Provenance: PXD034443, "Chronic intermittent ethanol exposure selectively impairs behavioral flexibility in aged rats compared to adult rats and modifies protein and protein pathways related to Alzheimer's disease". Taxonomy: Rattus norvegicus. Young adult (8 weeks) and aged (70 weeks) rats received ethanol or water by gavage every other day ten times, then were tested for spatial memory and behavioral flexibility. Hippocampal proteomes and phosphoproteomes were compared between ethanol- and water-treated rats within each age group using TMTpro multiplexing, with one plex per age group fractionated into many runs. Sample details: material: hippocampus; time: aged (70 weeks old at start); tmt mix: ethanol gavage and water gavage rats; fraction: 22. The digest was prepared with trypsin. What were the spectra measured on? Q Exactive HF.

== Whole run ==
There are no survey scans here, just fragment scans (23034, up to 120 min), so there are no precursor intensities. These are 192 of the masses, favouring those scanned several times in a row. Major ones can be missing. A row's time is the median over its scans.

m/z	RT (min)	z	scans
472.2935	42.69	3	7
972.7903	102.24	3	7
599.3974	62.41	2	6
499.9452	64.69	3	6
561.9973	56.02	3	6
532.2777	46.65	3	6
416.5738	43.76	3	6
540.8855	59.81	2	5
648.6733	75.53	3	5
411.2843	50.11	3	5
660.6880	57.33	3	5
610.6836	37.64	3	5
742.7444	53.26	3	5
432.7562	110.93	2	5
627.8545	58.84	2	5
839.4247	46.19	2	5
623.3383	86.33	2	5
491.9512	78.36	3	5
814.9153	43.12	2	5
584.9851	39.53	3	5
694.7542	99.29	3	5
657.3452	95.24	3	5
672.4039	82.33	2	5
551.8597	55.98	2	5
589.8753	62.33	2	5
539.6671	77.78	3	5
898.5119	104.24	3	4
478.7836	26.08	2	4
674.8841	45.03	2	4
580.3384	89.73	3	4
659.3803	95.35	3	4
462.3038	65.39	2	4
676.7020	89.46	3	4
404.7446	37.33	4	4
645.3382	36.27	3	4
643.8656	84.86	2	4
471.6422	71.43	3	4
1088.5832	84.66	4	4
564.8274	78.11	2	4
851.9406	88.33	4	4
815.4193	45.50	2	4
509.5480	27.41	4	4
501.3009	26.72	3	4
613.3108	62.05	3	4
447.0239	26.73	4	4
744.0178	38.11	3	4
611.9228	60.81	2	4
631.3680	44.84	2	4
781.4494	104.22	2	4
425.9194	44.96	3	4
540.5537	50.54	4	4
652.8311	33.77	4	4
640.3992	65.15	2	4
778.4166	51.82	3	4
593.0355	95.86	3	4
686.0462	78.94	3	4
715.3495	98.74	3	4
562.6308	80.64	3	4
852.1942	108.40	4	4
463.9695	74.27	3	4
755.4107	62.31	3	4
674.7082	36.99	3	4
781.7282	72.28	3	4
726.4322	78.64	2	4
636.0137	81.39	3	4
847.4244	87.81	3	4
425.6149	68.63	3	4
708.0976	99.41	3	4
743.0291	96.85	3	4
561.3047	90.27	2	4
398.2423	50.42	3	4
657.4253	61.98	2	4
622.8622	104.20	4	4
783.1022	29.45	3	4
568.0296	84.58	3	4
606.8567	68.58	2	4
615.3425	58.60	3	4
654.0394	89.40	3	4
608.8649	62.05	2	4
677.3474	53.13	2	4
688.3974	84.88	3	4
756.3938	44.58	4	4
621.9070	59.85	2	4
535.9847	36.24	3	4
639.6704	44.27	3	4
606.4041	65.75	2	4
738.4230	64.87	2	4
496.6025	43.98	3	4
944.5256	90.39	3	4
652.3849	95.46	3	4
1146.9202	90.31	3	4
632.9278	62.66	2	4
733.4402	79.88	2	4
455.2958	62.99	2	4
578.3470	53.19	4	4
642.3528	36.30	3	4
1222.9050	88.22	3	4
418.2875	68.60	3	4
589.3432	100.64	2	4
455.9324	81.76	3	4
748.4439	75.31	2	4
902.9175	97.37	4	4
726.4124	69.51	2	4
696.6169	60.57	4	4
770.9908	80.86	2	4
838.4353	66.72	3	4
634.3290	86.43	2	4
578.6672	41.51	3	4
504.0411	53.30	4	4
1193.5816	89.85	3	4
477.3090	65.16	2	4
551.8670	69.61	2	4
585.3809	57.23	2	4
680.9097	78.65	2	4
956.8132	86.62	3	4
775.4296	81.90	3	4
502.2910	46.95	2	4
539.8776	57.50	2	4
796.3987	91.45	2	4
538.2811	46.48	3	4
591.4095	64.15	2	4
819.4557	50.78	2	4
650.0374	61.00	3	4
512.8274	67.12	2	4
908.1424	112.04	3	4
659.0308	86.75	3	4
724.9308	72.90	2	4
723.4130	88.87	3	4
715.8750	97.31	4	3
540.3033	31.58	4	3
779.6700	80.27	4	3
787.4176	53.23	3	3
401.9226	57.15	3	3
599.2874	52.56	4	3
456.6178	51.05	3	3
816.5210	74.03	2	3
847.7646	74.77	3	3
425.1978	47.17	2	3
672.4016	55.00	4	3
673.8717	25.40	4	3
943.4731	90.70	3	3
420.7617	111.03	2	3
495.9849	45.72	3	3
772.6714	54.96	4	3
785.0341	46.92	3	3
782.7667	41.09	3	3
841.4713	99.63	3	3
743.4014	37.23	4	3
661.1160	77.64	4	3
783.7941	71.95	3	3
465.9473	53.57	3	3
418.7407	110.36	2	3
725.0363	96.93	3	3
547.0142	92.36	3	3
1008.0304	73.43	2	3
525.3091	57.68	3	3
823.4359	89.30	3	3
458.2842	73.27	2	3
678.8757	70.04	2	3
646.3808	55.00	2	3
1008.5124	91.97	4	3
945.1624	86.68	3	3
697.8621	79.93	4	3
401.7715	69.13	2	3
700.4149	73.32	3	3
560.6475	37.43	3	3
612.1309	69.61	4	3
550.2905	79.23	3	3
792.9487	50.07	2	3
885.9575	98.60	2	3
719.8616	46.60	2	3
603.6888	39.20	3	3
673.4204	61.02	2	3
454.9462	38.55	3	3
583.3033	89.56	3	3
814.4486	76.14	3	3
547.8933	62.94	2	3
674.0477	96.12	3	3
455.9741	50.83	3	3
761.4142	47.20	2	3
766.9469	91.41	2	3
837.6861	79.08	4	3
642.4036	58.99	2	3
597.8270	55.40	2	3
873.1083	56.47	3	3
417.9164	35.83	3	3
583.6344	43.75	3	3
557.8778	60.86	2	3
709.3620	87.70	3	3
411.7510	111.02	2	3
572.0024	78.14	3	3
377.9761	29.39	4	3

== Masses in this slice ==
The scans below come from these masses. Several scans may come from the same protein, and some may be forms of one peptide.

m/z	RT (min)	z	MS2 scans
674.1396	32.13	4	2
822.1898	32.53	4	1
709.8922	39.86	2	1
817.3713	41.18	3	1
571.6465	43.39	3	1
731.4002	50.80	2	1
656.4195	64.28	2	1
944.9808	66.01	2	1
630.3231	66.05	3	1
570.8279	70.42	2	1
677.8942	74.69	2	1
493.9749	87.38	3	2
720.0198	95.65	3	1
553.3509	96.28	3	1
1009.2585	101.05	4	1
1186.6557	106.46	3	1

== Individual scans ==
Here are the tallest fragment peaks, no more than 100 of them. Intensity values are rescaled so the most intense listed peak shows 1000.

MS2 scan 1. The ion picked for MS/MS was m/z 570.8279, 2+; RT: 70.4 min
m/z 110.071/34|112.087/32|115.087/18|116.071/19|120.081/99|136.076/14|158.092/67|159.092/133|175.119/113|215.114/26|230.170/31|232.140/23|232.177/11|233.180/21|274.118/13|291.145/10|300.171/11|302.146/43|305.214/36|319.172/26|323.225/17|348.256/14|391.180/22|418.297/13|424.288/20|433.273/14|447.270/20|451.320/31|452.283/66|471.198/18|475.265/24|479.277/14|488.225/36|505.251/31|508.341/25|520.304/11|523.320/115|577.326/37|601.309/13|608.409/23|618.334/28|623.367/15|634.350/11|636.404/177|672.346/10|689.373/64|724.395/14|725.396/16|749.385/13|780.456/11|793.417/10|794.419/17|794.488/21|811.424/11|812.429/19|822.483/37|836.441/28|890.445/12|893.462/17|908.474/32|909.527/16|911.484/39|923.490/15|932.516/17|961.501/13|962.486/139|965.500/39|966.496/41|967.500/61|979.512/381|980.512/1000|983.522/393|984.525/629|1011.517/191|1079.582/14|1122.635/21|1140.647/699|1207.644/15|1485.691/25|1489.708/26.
Marked peaks: y1 (175.12); y2 (232.14); y3 (319.17); y4 (505.25); y5 (618.33); y6 (689.37); b1 (452.28); b2 (523.32); b3 (636.40); b4 (822.48); y1-NH3 (158.09); y2-NH3 (215.11); y3-NH3 (302.15); y4-NH3 (488.23); y5-NH3 (601.31); y6-NH3 (672.35); a1 (424.29); a3 (608.41); a4 (794.49); precursor (1140.65); Imm-R-NH3 (112.09); Imm-F (120.08); Imm-W (159.09); intact tag (305.21)
Likeliest peptide: (tmtpro)-FALWSGR
Confidence in the match: high
Protein: Kalirin (Kalrn, P97924)

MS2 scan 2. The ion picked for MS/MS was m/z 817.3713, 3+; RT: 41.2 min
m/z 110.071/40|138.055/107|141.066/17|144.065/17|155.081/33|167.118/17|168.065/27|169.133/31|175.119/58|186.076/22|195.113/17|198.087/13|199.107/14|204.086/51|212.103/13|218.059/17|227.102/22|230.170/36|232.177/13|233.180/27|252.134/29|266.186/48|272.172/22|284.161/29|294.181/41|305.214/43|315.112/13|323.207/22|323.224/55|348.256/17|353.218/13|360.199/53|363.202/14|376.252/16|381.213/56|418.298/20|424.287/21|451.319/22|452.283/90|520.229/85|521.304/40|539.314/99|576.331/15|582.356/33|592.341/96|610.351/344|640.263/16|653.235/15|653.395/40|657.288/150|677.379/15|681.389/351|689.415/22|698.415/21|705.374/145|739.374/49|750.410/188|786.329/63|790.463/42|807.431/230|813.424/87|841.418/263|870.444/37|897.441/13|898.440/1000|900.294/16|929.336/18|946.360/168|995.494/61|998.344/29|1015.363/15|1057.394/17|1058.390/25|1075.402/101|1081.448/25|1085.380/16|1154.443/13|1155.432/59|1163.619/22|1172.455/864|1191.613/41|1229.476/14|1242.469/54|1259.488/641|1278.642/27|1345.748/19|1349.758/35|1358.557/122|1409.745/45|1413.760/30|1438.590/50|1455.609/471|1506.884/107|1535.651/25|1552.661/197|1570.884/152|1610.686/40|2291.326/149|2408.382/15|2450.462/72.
Marked peaks: y1 (175.12); y3 (360.20); y4 (520.23); y5 (657.29); y6 (786.33); y7 (946.36); y8 (1075.40); y9 (1172.46); y10 (1259.49); y11 (1358.56); y12 (1455.61); y13 (1552.66); b1 (452.28); b2 (539.31); b3 (610.35); b4 (681.39); b5 (841.42); b6 (898.44); b7 (995.49); b9 (1191.61); b10 (1278.64); y5-NH3 (640.26); y7-NH3 (929.34); y8-H2O (1057.39); y9-H2O (1154.44); y9-NH3 (1155.43); y10-NH3 (1242.47); y12-NH3 (1438.59); b2-H2O (521.30); b3-H2O (592.34); a1 (424.29); a3 (582.36); a4 (653.40); a5 (813.42); a6 (870.44); a9 (1163.62); int GP (155.08); int PP-CO (167.12); int PP (195.11); int PE-CO (199.11); int C(cam)G (218.06); int PE (227.10); int GPP (252.13); int PVS (284.16); int PPV (294.18); int C(cam)GP (315.11); int PPVS (381.21); int PEC(cam)EH (653.24); Imm-H (110.07); intact tag (305.21)
Likeliest peptide: (tmtpro)-FSAAC(cam)GPPVSPEC(cam)EHC(cam)GQR
Confidence in the match: high
Protein: tRNA (guanine(26)-N(2))-dimethyltransferase (Trmt1, A0A140UHW6)

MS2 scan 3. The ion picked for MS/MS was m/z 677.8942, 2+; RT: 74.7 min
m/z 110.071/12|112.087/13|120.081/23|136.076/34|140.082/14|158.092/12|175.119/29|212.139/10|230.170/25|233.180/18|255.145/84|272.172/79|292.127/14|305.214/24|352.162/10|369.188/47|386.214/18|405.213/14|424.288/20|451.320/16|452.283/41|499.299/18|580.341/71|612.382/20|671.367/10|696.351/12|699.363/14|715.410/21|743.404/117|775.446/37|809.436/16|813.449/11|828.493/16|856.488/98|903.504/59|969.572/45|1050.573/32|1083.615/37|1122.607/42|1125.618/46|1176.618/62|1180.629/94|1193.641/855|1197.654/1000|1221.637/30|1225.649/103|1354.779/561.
Marked peaks: y1 (175.12); y2 (272.17); y3 (386.21); y4 (499.30); y5 (612.38); y6 (775.45); y7 (903.50); b1 (452.28); b2 (580.34); b3 (743.40); b4 (856.49); b5 (969.57); b6 (1083.62); y1-NH3 (158.09); y2-NH3 (255.15); y3-NH3 (369.19); a1 (424.29); a3 (715.41); a4 (828.49); precursor (1354.78); int QYL (405.21); Imm-R-NH3 (112.09); Imm-F (120.08); Imm-Y (136.08); intact tag (305.21)
Likeliest peptide: (tmtpro)-FQYLLNPR
Confidence in the match: low
Other contenders: (tmtpro)-FQYILNPR (very low)
The sequence fits with Ile and with Leu.
Protein: Diacylglycerol kinase beta (Dgkb, P49621) (or a close relative)

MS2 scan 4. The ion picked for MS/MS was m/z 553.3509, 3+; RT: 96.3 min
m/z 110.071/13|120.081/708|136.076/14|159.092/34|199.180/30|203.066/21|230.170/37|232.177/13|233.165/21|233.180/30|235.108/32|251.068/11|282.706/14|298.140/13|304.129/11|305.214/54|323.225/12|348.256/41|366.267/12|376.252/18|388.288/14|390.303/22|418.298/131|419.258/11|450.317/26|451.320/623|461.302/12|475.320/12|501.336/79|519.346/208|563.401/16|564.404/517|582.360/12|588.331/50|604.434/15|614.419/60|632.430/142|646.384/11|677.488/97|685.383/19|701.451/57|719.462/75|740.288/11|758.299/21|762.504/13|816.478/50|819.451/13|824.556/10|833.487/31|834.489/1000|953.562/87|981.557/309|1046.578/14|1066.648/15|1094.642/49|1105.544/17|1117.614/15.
Marked peaks: y1 (451.32); y2 (564.40); y2²⁺ (282.71); y3 (677.49); y4 (824.56); b1 (418.30); b2 (519.35); b3 (632.43); b4 (719.46); b5 (834.49); b6 (981.56); b7 (1094.64); b2-H2O (501.34); b3-H2O (614.42); b4-H2O (701.45); b5-H2O (816.48); a1 (390.30); a3 (604.43); a6 (953.56); a7 (1066.65); int SD (203.07); Imm-F (120.08); intact tag (305.21)
Likeliest peptide: (tmtpro)-LTLSDFLIK(tmtpro)
Confidence in the match: high
Protein: Kalirin (Kalrn, P97924)

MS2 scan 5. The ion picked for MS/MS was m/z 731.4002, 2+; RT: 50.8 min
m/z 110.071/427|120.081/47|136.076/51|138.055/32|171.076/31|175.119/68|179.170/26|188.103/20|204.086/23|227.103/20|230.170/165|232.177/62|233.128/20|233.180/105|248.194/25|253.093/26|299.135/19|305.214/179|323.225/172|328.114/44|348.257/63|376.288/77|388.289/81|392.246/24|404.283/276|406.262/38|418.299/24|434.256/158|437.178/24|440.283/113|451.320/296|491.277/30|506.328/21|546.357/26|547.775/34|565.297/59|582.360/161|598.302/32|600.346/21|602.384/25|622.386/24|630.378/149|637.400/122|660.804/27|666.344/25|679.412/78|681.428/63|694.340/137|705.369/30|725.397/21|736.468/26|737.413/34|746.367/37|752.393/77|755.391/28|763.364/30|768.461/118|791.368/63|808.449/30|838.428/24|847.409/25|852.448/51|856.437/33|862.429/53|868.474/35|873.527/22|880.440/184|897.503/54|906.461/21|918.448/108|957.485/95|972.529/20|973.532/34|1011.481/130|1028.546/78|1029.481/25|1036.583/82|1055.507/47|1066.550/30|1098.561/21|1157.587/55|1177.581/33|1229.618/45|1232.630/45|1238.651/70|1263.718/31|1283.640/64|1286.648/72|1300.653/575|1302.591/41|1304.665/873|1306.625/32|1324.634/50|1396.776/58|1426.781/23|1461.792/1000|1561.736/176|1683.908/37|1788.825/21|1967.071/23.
Marked peaks: y1 (451.32); y2 (582.36); y3 (681.43); y4 (768.46); y5 (897.50); y6 (1028.55); b1 (434.26); b2 (565.30); b3 (694.34); b5 (880.44); b6 (1011.48); b4-H2O (763.36); b5-H2O (862.43); a1 (406.26); a3 (666.34); a5 (852.45); precursor (1461.79); intact tag (305.21)
Likeliest peptide: (tmtpro)-EMESVMK(tmtpro)
Confidence in the match: high
Protein: E3 ubiquitin-protein ligase (Ubr3, D4A7F0)

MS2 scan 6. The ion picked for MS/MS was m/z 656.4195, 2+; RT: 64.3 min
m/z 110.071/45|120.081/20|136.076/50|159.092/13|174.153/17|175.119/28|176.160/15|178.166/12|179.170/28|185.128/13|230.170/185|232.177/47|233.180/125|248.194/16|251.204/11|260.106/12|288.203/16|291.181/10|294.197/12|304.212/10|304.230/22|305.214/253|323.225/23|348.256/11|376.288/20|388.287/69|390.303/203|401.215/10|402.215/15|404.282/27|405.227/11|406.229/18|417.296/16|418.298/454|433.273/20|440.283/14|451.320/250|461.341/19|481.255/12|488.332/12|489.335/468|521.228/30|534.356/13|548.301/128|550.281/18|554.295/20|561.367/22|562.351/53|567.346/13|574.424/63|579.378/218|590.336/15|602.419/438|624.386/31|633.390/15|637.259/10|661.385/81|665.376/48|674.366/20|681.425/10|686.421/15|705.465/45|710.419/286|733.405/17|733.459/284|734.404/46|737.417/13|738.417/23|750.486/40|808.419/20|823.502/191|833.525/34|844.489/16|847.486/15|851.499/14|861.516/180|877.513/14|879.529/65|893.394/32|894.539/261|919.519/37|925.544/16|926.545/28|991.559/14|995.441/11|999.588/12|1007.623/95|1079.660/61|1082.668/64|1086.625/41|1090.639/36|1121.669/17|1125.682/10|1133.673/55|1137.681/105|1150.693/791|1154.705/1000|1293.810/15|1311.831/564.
Marked peaks: no assignments
Likeliest peptide: no confident match

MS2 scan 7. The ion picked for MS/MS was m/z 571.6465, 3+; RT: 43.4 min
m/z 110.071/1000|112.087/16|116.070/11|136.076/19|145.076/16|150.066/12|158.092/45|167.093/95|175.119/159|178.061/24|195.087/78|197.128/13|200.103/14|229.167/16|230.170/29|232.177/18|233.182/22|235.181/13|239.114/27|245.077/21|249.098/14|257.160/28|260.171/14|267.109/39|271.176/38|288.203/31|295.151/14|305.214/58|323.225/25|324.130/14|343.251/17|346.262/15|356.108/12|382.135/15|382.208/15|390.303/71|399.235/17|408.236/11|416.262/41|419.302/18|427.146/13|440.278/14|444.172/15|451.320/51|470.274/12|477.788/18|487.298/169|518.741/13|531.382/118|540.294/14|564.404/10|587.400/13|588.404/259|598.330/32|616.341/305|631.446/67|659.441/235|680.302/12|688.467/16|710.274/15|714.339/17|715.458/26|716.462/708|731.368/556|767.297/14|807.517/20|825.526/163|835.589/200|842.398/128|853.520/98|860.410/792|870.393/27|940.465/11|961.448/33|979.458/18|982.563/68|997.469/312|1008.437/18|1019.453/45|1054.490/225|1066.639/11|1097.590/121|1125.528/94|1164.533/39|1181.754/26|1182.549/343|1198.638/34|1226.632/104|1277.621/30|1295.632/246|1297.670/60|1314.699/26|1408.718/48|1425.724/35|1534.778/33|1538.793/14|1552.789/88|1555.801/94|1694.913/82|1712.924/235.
Marked peaks: y1 (175.12); y2 (288.20); y3 (416.26); y4 (487.30); y5 (616.34); y6 (731.37); y7 (860.41); y8 (997.47); y9 (1054.49); y10 (1125.53); y11 (1182.55); y12 (1295.63); b2 (531.38); b3 (588.40); b4 (659.44); b5 (716.46); b6 (853.52); b7 (982.56); b8 (1097.59); b9 (1226.63); b10 (1297.67); b11 (1425.72); y1-NH3 (158.09); y2-NH3 (271.18); y3-NH3 (399.24); y4-NH3 (470.27); y5-H2O (598.33); y6-NH3 (714.34); y7-H2O (842.40); y8-H2O (979.46); y9-H2O²⁺ (518.74); y11-H2O (1164.53); y12-H2O (1277.62); b8-H2O²⁺ (540.29); a1 (390.30); a4 (631.45); a5 (688.47); a6 (825.53); a9 (1198.64); precursor (1712.92); int GH-CO (167.09); int GH (195.09); int AQ (200.10); int HE-CO (239.11); int ED (245.08); int HE-H2O (249.10); int HE (267.11); int GHE (324.13); int HED (382.14); int DEAQ (444.17); Imm-H (110.07); Imm-R-NH3 (112.09); intact tag (305.21)
Likeliest peptide: (tmtpro)-LLGAGHEDEAQLR
Confidence in the match: high
Protein: Sharpin (Sharpin, Q9EQL9)

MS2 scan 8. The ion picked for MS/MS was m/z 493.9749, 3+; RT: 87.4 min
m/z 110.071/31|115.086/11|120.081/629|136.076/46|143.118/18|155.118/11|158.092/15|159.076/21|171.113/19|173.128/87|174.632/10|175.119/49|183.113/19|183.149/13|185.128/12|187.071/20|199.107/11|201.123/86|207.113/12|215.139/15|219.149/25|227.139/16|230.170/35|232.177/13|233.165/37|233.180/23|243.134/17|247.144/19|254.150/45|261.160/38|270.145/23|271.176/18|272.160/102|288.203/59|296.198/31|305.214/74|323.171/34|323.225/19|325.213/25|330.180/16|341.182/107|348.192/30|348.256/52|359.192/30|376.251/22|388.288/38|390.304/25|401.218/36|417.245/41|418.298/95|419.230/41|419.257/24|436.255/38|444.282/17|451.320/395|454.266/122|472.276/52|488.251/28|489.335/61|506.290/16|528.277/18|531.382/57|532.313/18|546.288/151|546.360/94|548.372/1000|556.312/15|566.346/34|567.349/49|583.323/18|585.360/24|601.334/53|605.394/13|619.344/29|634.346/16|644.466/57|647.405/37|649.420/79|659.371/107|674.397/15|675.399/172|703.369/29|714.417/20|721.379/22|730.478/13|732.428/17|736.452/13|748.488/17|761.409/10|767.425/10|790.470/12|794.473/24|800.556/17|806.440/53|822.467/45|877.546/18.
Marked peaks: no assignments
Likeliest peptide: unidentified

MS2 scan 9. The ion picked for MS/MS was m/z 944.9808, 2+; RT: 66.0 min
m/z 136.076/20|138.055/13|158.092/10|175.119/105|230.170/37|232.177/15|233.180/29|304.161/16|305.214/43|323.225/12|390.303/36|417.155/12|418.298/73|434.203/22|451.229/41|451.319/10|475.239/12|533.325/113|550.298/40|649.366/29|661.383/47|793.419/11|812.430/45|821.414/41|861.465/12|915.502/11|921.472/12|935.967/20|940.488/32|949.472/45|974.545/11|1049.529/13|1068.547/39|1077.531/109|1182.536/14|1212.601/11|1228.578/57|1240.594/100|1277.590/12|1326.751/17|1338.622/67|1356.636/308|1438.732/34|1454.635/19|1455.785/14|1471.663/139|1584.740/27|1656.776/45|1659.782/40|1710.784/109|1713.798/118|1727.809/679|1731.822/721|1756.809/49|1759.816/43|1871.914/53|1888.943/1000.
Marked peaks: y1 (175.12); y2 (304.16); y3 (451.23); y4 (550.30); y5 (649.37); y6 (812.43); y7 (940.49); y8 (1068.55); y9 (1228.58); y10 (1356.64); y11 (1471.66); b1 (418.30); b2 (533.33); b3 (661.38); b4 (821.41); b5 (949.47); b6 (1077.53); b7 (1240.59); b9 (1438.73); y1-NH3 (158.09); y3-NH3 (434.20); y10-H2O (1338.62); y11-NH3 (1454.64); a1 (390.30); a4 (793.42); a5 (921.47); a6 (1049.53); a7 (1212.60); precursor-H2O²⁺ (935.97); precursor (1888.94); int QC(cam)Q (417.16); Imm-Y (136.08); intact tag (305.21)
Likeliest peptide: (tmtpro)-LDQC(cam)QQYVVFER
Confidence in the match: high
Protein: Kalirin (Kalrn, P97924) (or a close relative)

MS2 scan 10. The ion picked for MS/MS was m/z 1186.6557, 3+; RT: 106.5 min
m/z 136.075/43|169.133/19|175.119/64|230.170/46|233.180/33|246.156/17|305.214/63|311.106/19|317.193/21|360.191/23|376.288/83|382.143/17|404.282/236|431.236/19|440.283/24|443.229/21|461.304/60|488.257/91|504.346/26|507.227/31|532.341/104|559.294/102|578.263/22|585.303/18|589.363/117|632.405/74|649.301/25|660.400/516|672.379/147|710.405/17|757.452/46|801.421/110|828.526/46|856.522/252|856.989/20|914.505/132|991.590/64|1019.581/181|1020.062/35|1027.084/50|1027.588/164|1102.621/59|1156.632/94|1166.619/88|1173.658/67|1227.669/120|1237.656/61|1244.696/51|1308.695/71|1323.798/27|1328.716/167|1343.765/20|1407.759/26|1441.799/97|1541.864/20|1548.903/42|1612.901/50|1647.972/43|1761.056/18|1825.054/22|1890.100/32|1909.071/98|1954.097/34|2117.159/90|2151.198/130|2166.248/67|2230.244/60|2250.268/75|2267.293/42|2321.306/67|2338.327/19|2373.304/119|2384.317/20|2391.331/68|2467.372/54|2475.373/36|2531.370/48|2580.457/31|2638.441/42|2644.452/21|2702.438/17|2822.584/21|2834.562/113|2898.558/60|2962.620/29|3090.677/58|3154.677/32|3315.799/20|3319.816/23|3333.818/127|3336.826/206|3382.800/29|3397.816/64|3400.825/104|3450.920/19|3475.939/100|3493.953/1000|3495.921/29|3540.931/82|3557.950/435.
Marked peaks: y1 (175.12); y8 (1019.58); y9 (1166.62); y17 (2267.29); y21 (2702.44); b5 (856.52); b19 (2638.44); y17-NH3 (2250.27); y18-H2O²⁺ (1173.66); a5 (828.53); precursor (3557.95); intact tag (305.21)
Likeliest peptide: (tmtpro)-THLSLSHNPEQK(tmtpro)GVPTGFVLPIRDIR with a calcium ion in place of two protons (+37.947 Da); the site is not settled
Confidence in the match: very low
Protein: C-1-tetrahydrofolate synthase, cytoplasmic (Mthfd1, P27653), if the peptide is right

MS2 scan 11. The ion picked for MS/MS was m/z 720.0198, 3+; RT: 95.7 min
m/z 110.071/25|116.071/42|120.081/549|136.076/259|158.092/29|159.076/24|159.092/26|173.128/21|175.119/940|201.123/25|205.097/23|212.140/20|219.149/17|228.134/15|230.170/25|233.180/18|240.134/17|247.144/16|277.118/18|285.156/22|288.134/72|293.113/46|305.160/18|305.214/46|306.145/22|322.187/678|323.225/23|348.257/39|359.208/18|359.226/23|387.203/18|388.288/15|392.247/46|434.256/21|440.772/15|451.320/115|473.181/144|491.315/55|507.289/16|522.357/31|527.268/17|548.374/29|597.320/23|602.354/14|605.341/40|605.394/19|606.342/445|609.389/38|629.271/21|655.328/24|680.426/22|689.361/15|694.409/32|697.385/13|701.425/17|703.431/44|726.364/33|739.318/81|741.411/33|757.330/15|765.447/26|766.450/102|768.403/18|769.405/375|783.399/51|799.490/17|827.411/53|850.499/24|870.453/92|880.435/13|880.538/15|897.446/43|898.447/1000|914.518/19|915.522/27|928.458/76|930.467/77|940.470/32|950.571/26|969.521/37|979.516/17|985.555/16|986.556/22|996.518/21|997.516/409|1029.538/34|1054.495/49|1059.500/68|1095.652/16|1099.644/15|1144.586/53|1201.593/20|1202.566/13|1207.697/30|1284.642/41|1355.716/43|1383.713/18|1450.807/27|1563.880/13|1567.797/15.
Marked peaks: y1 (175.12); y2 (322.19); y3 (473.18); y5 (629.27); y6 (757.33); b1 (392.25); b2 (491.32); b3 (606.34); b4 (769.41); b5 (898.45); b6 (997.52); b7 (1144.59); y1-NH3 (158.09); y2-NH3 (305.16); b5-H2O (880.44); b9-H2O (1284.64); b10-H2O (1383.71); a4 (741.41); a5 (870.45); a6 (969.52); int GT (159.08); int TV-CO (173.13); int TV (201.12); int FG (205.10); int VF-CO (219.15); int VQ (228.13); int VF (247.14); int VQG (285.16); int FGT-H2O (288.13); int YE (293.11); int FGT (306.15); Imm-F (120.08); Imm-Y (136.08); intact tag (305.21)
Likeliest peptide: (tmtpro)-SVDYEVFGTVQGVC(triox)FR
Confidence in the match: fairly high
Protein: Acylphosphatase-2 (Acyp2, P35745)

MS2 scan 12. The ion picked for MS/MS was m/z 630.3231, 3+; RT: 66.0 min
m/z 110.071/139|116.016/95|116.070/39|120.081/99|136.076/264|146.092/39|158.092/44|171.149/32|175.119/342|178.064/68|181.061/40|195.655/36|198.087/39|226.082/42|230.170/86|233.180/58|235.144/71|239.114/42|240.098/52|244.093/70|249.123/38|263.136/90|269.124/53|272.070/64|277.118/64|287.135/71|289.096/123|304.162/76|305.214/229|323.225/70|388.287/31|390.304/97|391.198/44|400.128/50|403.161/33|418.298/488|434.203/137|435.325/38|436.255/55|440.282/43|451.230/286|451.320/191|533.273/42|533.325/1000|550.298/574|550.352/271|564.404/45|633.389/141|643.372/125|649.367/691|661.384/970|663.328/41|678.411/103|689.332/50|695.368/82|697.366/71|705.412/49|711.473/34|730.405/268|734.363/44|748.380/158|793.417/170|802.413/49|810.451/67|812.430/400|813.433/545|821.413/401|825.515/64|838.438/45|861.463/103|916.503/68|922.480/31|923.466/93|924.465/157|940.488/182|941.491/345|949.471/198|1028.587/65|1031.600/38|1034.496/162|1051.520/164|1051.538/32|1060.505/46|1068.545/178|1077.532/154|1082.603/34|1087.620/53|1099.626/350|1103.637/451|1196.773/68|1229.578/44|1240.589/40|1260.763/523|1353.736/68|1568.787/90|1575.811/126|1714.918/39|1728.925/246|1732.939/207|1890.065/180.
The same neutral mass as scan 9, in a different charge state and at about the same time. Recurring here: that scan's y1, y2, y3, y4, y5, y6, y7 and y8.
Marked peaks: y1 (175.12); y2 (304.16); y3 (451.23); y4 (550.30); y5 (649.37); y6 (812.43); y7 (940.49); y8 (1068.55); b1 (418.30); b2 (533.33); b3 (661.38); b4 (821.41); b5 (949.47); b6 (1077.53); b7 (1240.59); y1-NH3 (158.09); y2-NH3 (287.14); y3-NH3 (434.20); y4-NH3 (533.27); y7-H2O (922.48); y7-NH3 (923.47); y8-NH3 (1051.52); b3-H2O (643.37); b6-NH3 (1060.51); b10-NH3 (1568.79); a1 (390.30); a3 (633.39); a4 (793.42); int DQ (244.09); int FE-CO (249.12); int FE (277.12); int QC(cam) (289.10); int QYV (391.20); Imm-F (120.08); Imm-Y (136.08); intact tag (305.21)
Likeliest peptide: (tmtpro)-LDQC(cam)QQYVVFER
Confidence in the match: high
Protein: Kalirin (Kalrn, P97924) (or a close relative)
Likely interfering peptide: (tmtpro)-EEGQLILLQNASNR/3 at m/z 630.35, with y6 (689.33); b4 (748.38); y7 (802.41); b5 (861.46); y9 (1028.59); b13 (1714.92)

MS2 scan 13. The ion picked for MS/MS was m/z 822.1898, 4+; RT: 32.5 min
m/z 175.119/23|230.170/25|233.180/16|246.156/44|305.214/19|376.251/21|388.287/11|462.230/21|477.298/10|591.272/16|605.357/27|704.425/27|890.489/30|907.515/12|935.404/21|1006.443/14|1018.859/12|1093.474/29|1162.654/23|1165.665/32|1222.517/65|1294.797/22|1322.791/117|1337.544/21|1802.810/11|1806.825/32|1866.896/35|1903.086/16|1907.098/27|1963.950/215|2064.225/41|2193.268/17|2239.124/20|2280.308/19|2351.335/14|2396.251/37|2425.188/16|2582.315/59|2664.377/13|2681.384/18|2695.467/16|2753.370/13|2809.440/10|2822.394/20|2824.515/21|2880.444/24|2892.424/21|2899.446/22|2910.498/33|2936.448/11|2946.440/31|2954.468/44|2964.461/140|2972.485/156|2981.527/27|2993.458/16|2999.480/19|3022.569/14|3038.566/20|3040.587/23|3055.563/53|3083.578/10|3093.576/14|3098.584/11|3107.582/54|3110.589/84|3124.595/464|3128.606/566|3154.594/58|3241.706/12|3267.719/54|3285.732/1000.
Marked peaks: y1 (175.12); y2 (246.16); y4 (462.23); y5 (591.27); y8 (935.40); y9 (1006.44); y10 (1093.47); y11 (1222.52); y12 (1337.54); y14 (1866.90); y15 (1963.95); y16 (2396.25); y18 (2582.32); y19 (2681.38); y20 (2809.44); y21 (2910.50); b1 (376.25); b2 (477.30); b3 (605.36); b4 (704.43); b6 (890.49); b7 (1322.79); b11 (2064.23); b12 (2193.27); b13 (2280.31); b14 (2351.34); b17 (2695.47); b18 (2824.52); b20 (3040.59); y19-NH3 (2664.38); b20-H2O (3022.57); a7 (1294.80); precursor (3285.73); intact tag (305.21)
Likeliest peptide: (tmtpro)-ATQVGEK(tmtpro)PPK(tmtpro)DESASQEESEAR
Confidence in the match: high
Protein: Vasodilator-stimulated phosphoprotein (Vasp, F7EWC1)

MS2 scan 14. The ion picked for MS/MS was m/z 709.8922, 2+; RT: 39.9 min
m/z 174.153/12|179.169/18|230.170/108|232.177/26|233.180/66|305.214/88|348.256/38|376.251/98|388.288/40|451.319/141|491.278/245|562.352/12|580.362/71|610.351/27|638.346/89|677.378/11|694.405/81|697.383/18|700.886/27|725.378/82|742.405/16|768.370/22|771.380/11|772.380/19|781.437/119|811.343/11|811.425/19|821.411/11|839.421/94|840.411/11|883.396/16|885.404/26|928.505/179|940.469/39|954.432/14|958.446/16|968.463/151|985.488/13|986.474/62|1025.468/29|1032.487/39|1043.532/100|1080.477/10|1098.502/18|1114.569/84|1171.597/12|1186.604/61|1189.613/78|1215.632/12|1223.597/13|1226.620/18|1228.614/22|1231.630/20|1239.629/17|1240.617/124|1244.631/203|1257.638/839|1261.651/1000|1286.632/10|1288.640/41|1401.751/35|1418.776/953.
Marked peaks: y1 (451.32); y2 (580.36); y3 (694.41); y4 (781.44); y5 (928.51); y6 (1043.53); b1 (376.25); b2 (491.28); b3 (638.35); b4 (725.38); b5 (839.42); b6 (968.46); y2-H2O (562.35); y3-NH3 (677.38); b5-H2O (821.41); a1 (348.26); a3 (610.35); a4 (697.38); a5 (811.43); a6 (940.47); precursor-H2O²⁺ (700.89); precursor (1418.78); intact tag (305.21)
Likeliest peptide: (tmtpro)-ADFSNEK(tmtpro)
Confidence in the match: high
Protein: Acylphosphatase-2 (Acyp2, P35745)

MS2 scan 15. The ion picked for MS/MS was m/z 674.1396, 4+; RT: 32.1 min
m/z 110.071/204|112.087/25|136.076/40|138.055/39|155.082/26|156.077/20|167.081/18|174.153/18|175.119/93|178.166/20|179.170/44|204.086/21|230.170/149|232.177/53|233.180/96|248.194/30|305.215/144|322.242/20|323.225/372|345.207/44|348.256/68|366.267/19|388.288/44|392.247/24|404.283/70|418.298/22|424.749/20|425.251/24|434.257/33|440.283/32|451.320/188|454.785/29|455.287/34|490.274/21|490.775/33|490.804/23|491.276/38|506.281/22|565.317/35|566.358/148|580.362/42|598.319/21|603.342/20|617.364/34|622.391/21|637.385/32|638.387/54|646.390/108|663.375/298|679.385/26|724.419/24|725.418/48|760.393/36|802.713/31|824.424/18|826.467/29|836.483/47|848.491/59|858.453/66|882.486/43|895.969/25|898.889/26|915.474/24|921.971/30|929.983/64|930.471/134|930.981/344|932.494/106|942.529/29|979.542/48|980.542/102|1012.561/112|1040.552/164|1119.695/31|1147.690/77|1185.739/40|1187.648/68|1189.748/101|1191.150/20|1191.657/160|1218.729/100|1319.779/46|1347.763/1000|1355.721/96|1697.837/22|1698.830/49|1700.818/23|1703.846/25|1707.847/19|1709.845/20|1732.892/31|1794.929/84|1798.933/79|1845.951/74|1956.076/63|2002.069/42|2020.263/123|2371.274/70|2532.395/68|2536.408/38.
Marked peaks: no assignments
Likeliest peptide: no reliable match

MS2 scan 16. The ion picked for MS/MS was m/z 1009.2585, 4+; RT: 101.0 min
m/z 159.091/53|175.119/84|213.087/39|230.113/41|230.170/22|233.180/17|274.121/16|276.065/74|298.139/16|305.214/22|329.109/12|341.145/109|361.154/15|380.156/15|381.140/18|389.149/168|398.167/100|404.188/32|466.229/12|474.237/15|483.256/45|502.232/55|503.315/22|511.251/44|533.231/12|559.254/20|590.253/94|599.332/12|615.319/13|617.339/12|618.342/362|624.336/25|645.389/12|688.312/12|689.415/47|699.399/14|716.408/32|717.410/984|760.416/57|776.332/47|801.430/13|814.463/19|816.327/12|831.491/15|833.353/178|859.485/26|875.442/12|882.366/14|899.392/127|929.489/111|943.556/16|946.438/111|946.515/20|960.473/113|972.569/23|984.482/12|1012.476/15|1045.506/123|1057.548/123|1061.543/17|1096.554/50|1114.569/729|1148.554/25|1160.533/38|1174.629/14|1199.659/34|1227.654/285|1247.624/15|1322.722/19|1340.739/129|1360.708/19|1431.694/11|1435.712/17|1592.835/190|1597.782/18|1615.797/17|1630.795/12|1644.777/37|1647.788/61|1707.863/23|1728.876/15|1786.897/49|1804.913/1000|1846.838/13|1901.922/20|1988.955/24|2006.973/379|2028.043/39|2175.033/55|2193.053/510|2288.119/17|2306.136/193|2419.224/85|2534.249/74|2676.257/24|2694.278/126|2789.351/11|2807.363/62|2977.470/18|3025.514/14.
Marked peaks: y1 (175.12); y3 (404.19); y4 (533.23); y5 (590.25); y6 (776.33); y7 (833.35); y8 (946.44); y9 (1045.51); y10 (1160.53); y11 (1592.84); y12 (1707.86); y13 (1804.91); y14²⁺ (960.47); y15 (2006.97); y16 (2193.05); y17 (2306.14); y18 (2419.22); y19 (2534.25); y20 (2694.28); y21 (2807.36); y23 (2977.47); b2 (503.32); b3 (618.34); b4 (717.41); b5 (814.46); b6 (929.49); b7 (1057.55); b8 (1114.57); b9 (1227.65); b10 (1340.74); b12 (1615.80); b13 (1728.88); b15 (2028.04); y6-NH3²⁺ (380.16); y7-NH3 (816.33); y13-H2O (1786.90); y14-H2O (1901.92); y15-H2O (1988.96); y16-H2O (2175.03); y17-H2O (2288.12); y20-H2O (2676.26); y21-H2O (2789.35); b4-H2O (699.40); b8-H2O (1096.55); b10-H2O (1322.72); b12-H2O (1597.78); a4 (689.42); a9 (1199.66); int PD (213.09); int LC(cam) (274.12); int C(cam)D (276.07); int PDQ (341.15); int LC(cam)D (389.15); int PDQG (398.17); int LLC(cam)D (502.23); int PDQGL (511.25); int PDQGLL (624.34); int PDK(tmtpro) (645.39); int DPDK(tmtpro) (760.42); int PDK(tmtpro)DV (859.49); int PDK(tmtpro)DVL (972.57); Imm-W (159.09); intact tag (305.21)
Likeliest peptide: (tmtpro)-PTDVPDQGLLC(cam)DLLWSDPDK(tmtpro)DVLGWGENDR
Confidence in the match: high
Protein: Serine/threonine-protein phosphatase PP1-gamma catalytic subunit (Ppp1cc, P63088)

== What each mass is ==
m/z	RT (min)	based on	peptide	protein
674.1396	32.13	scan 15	no label	-
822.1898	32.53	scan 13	(tmtpro)-ATQVGEK(tmtpro)PPK(tmtpro)DESASQEESEAR	Vasp
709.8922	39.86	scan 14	(tmtpro)-ADFSNEK(tmtpro)	Acyp2
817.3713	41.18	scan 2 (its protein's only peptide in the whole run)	(tmtpro)-FSAAC(cam)GPPVSPEC(cam)EHC(cam)GQR	Trmt1 (rests on one peptide)
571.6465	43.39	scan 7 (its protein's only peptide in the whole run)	(tmtpro)-LLGAGHEDEAQLR	Sharpin (rests on one peptide)
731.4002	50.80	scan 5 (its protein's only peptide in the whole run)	(tmtpro)-EMESVMK(tmtpro)	Ubr3 (rests on one peptide)
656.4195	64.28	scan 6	no label	-
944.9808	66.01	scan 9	(tmtpro)-LDQC(cam)QQYVVFER	Kalrn (or a close relative)
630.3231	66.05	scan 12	(tmtpro)-LDQC(cam)QQYVVFER	Kalrn (or a close relative)
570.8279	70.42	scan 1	(tmtpro)-FALWSGR	Kalrn
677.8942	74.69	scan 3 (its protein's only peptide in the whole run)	(tmtpro)-FQYLLNPR (I or L uncertain)	Dgkb (or a close relative) (rests on one peptide)
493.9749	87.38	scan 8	no label	-
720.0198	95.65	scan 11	(tmtpro)-SVDYEVFGTVQGVC(triox)FR	Acyp2
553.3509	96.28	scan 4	(tmtpro)-LTLSDFLIK(tmtpro)	Kalrn
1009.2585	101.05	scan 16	(tmtpro)-PTDVPDQGLLC(cam)DLLWSDPDK(tmtpro)DVLGWGENDR	Ppp1cc
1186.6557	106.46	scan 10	(tmtpro)-THLSLSHNPEQK(tmtpro)GVPTGFVLPIRDIR and a calcium ion in place of two protons (+37.947 Da), position not fixed by the fragments (only a guess)	Mthfd1, if the peptide is right

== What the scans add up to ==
- Scans 1, 4, 9 and 12: 3 peptides of Kalirin (Kalrn, P97924). These scans cover residues 1099-1110, 1517-1523 and 2022-2030 of its 2959 residues. 1 of the peptides could also come from a close relative.
- Scans 11 and 14: 2 peptides of Acylphosphatase-2 (Acyp2, P35745). These scans cover residues 7-22 and 77-83 of its 97 residues.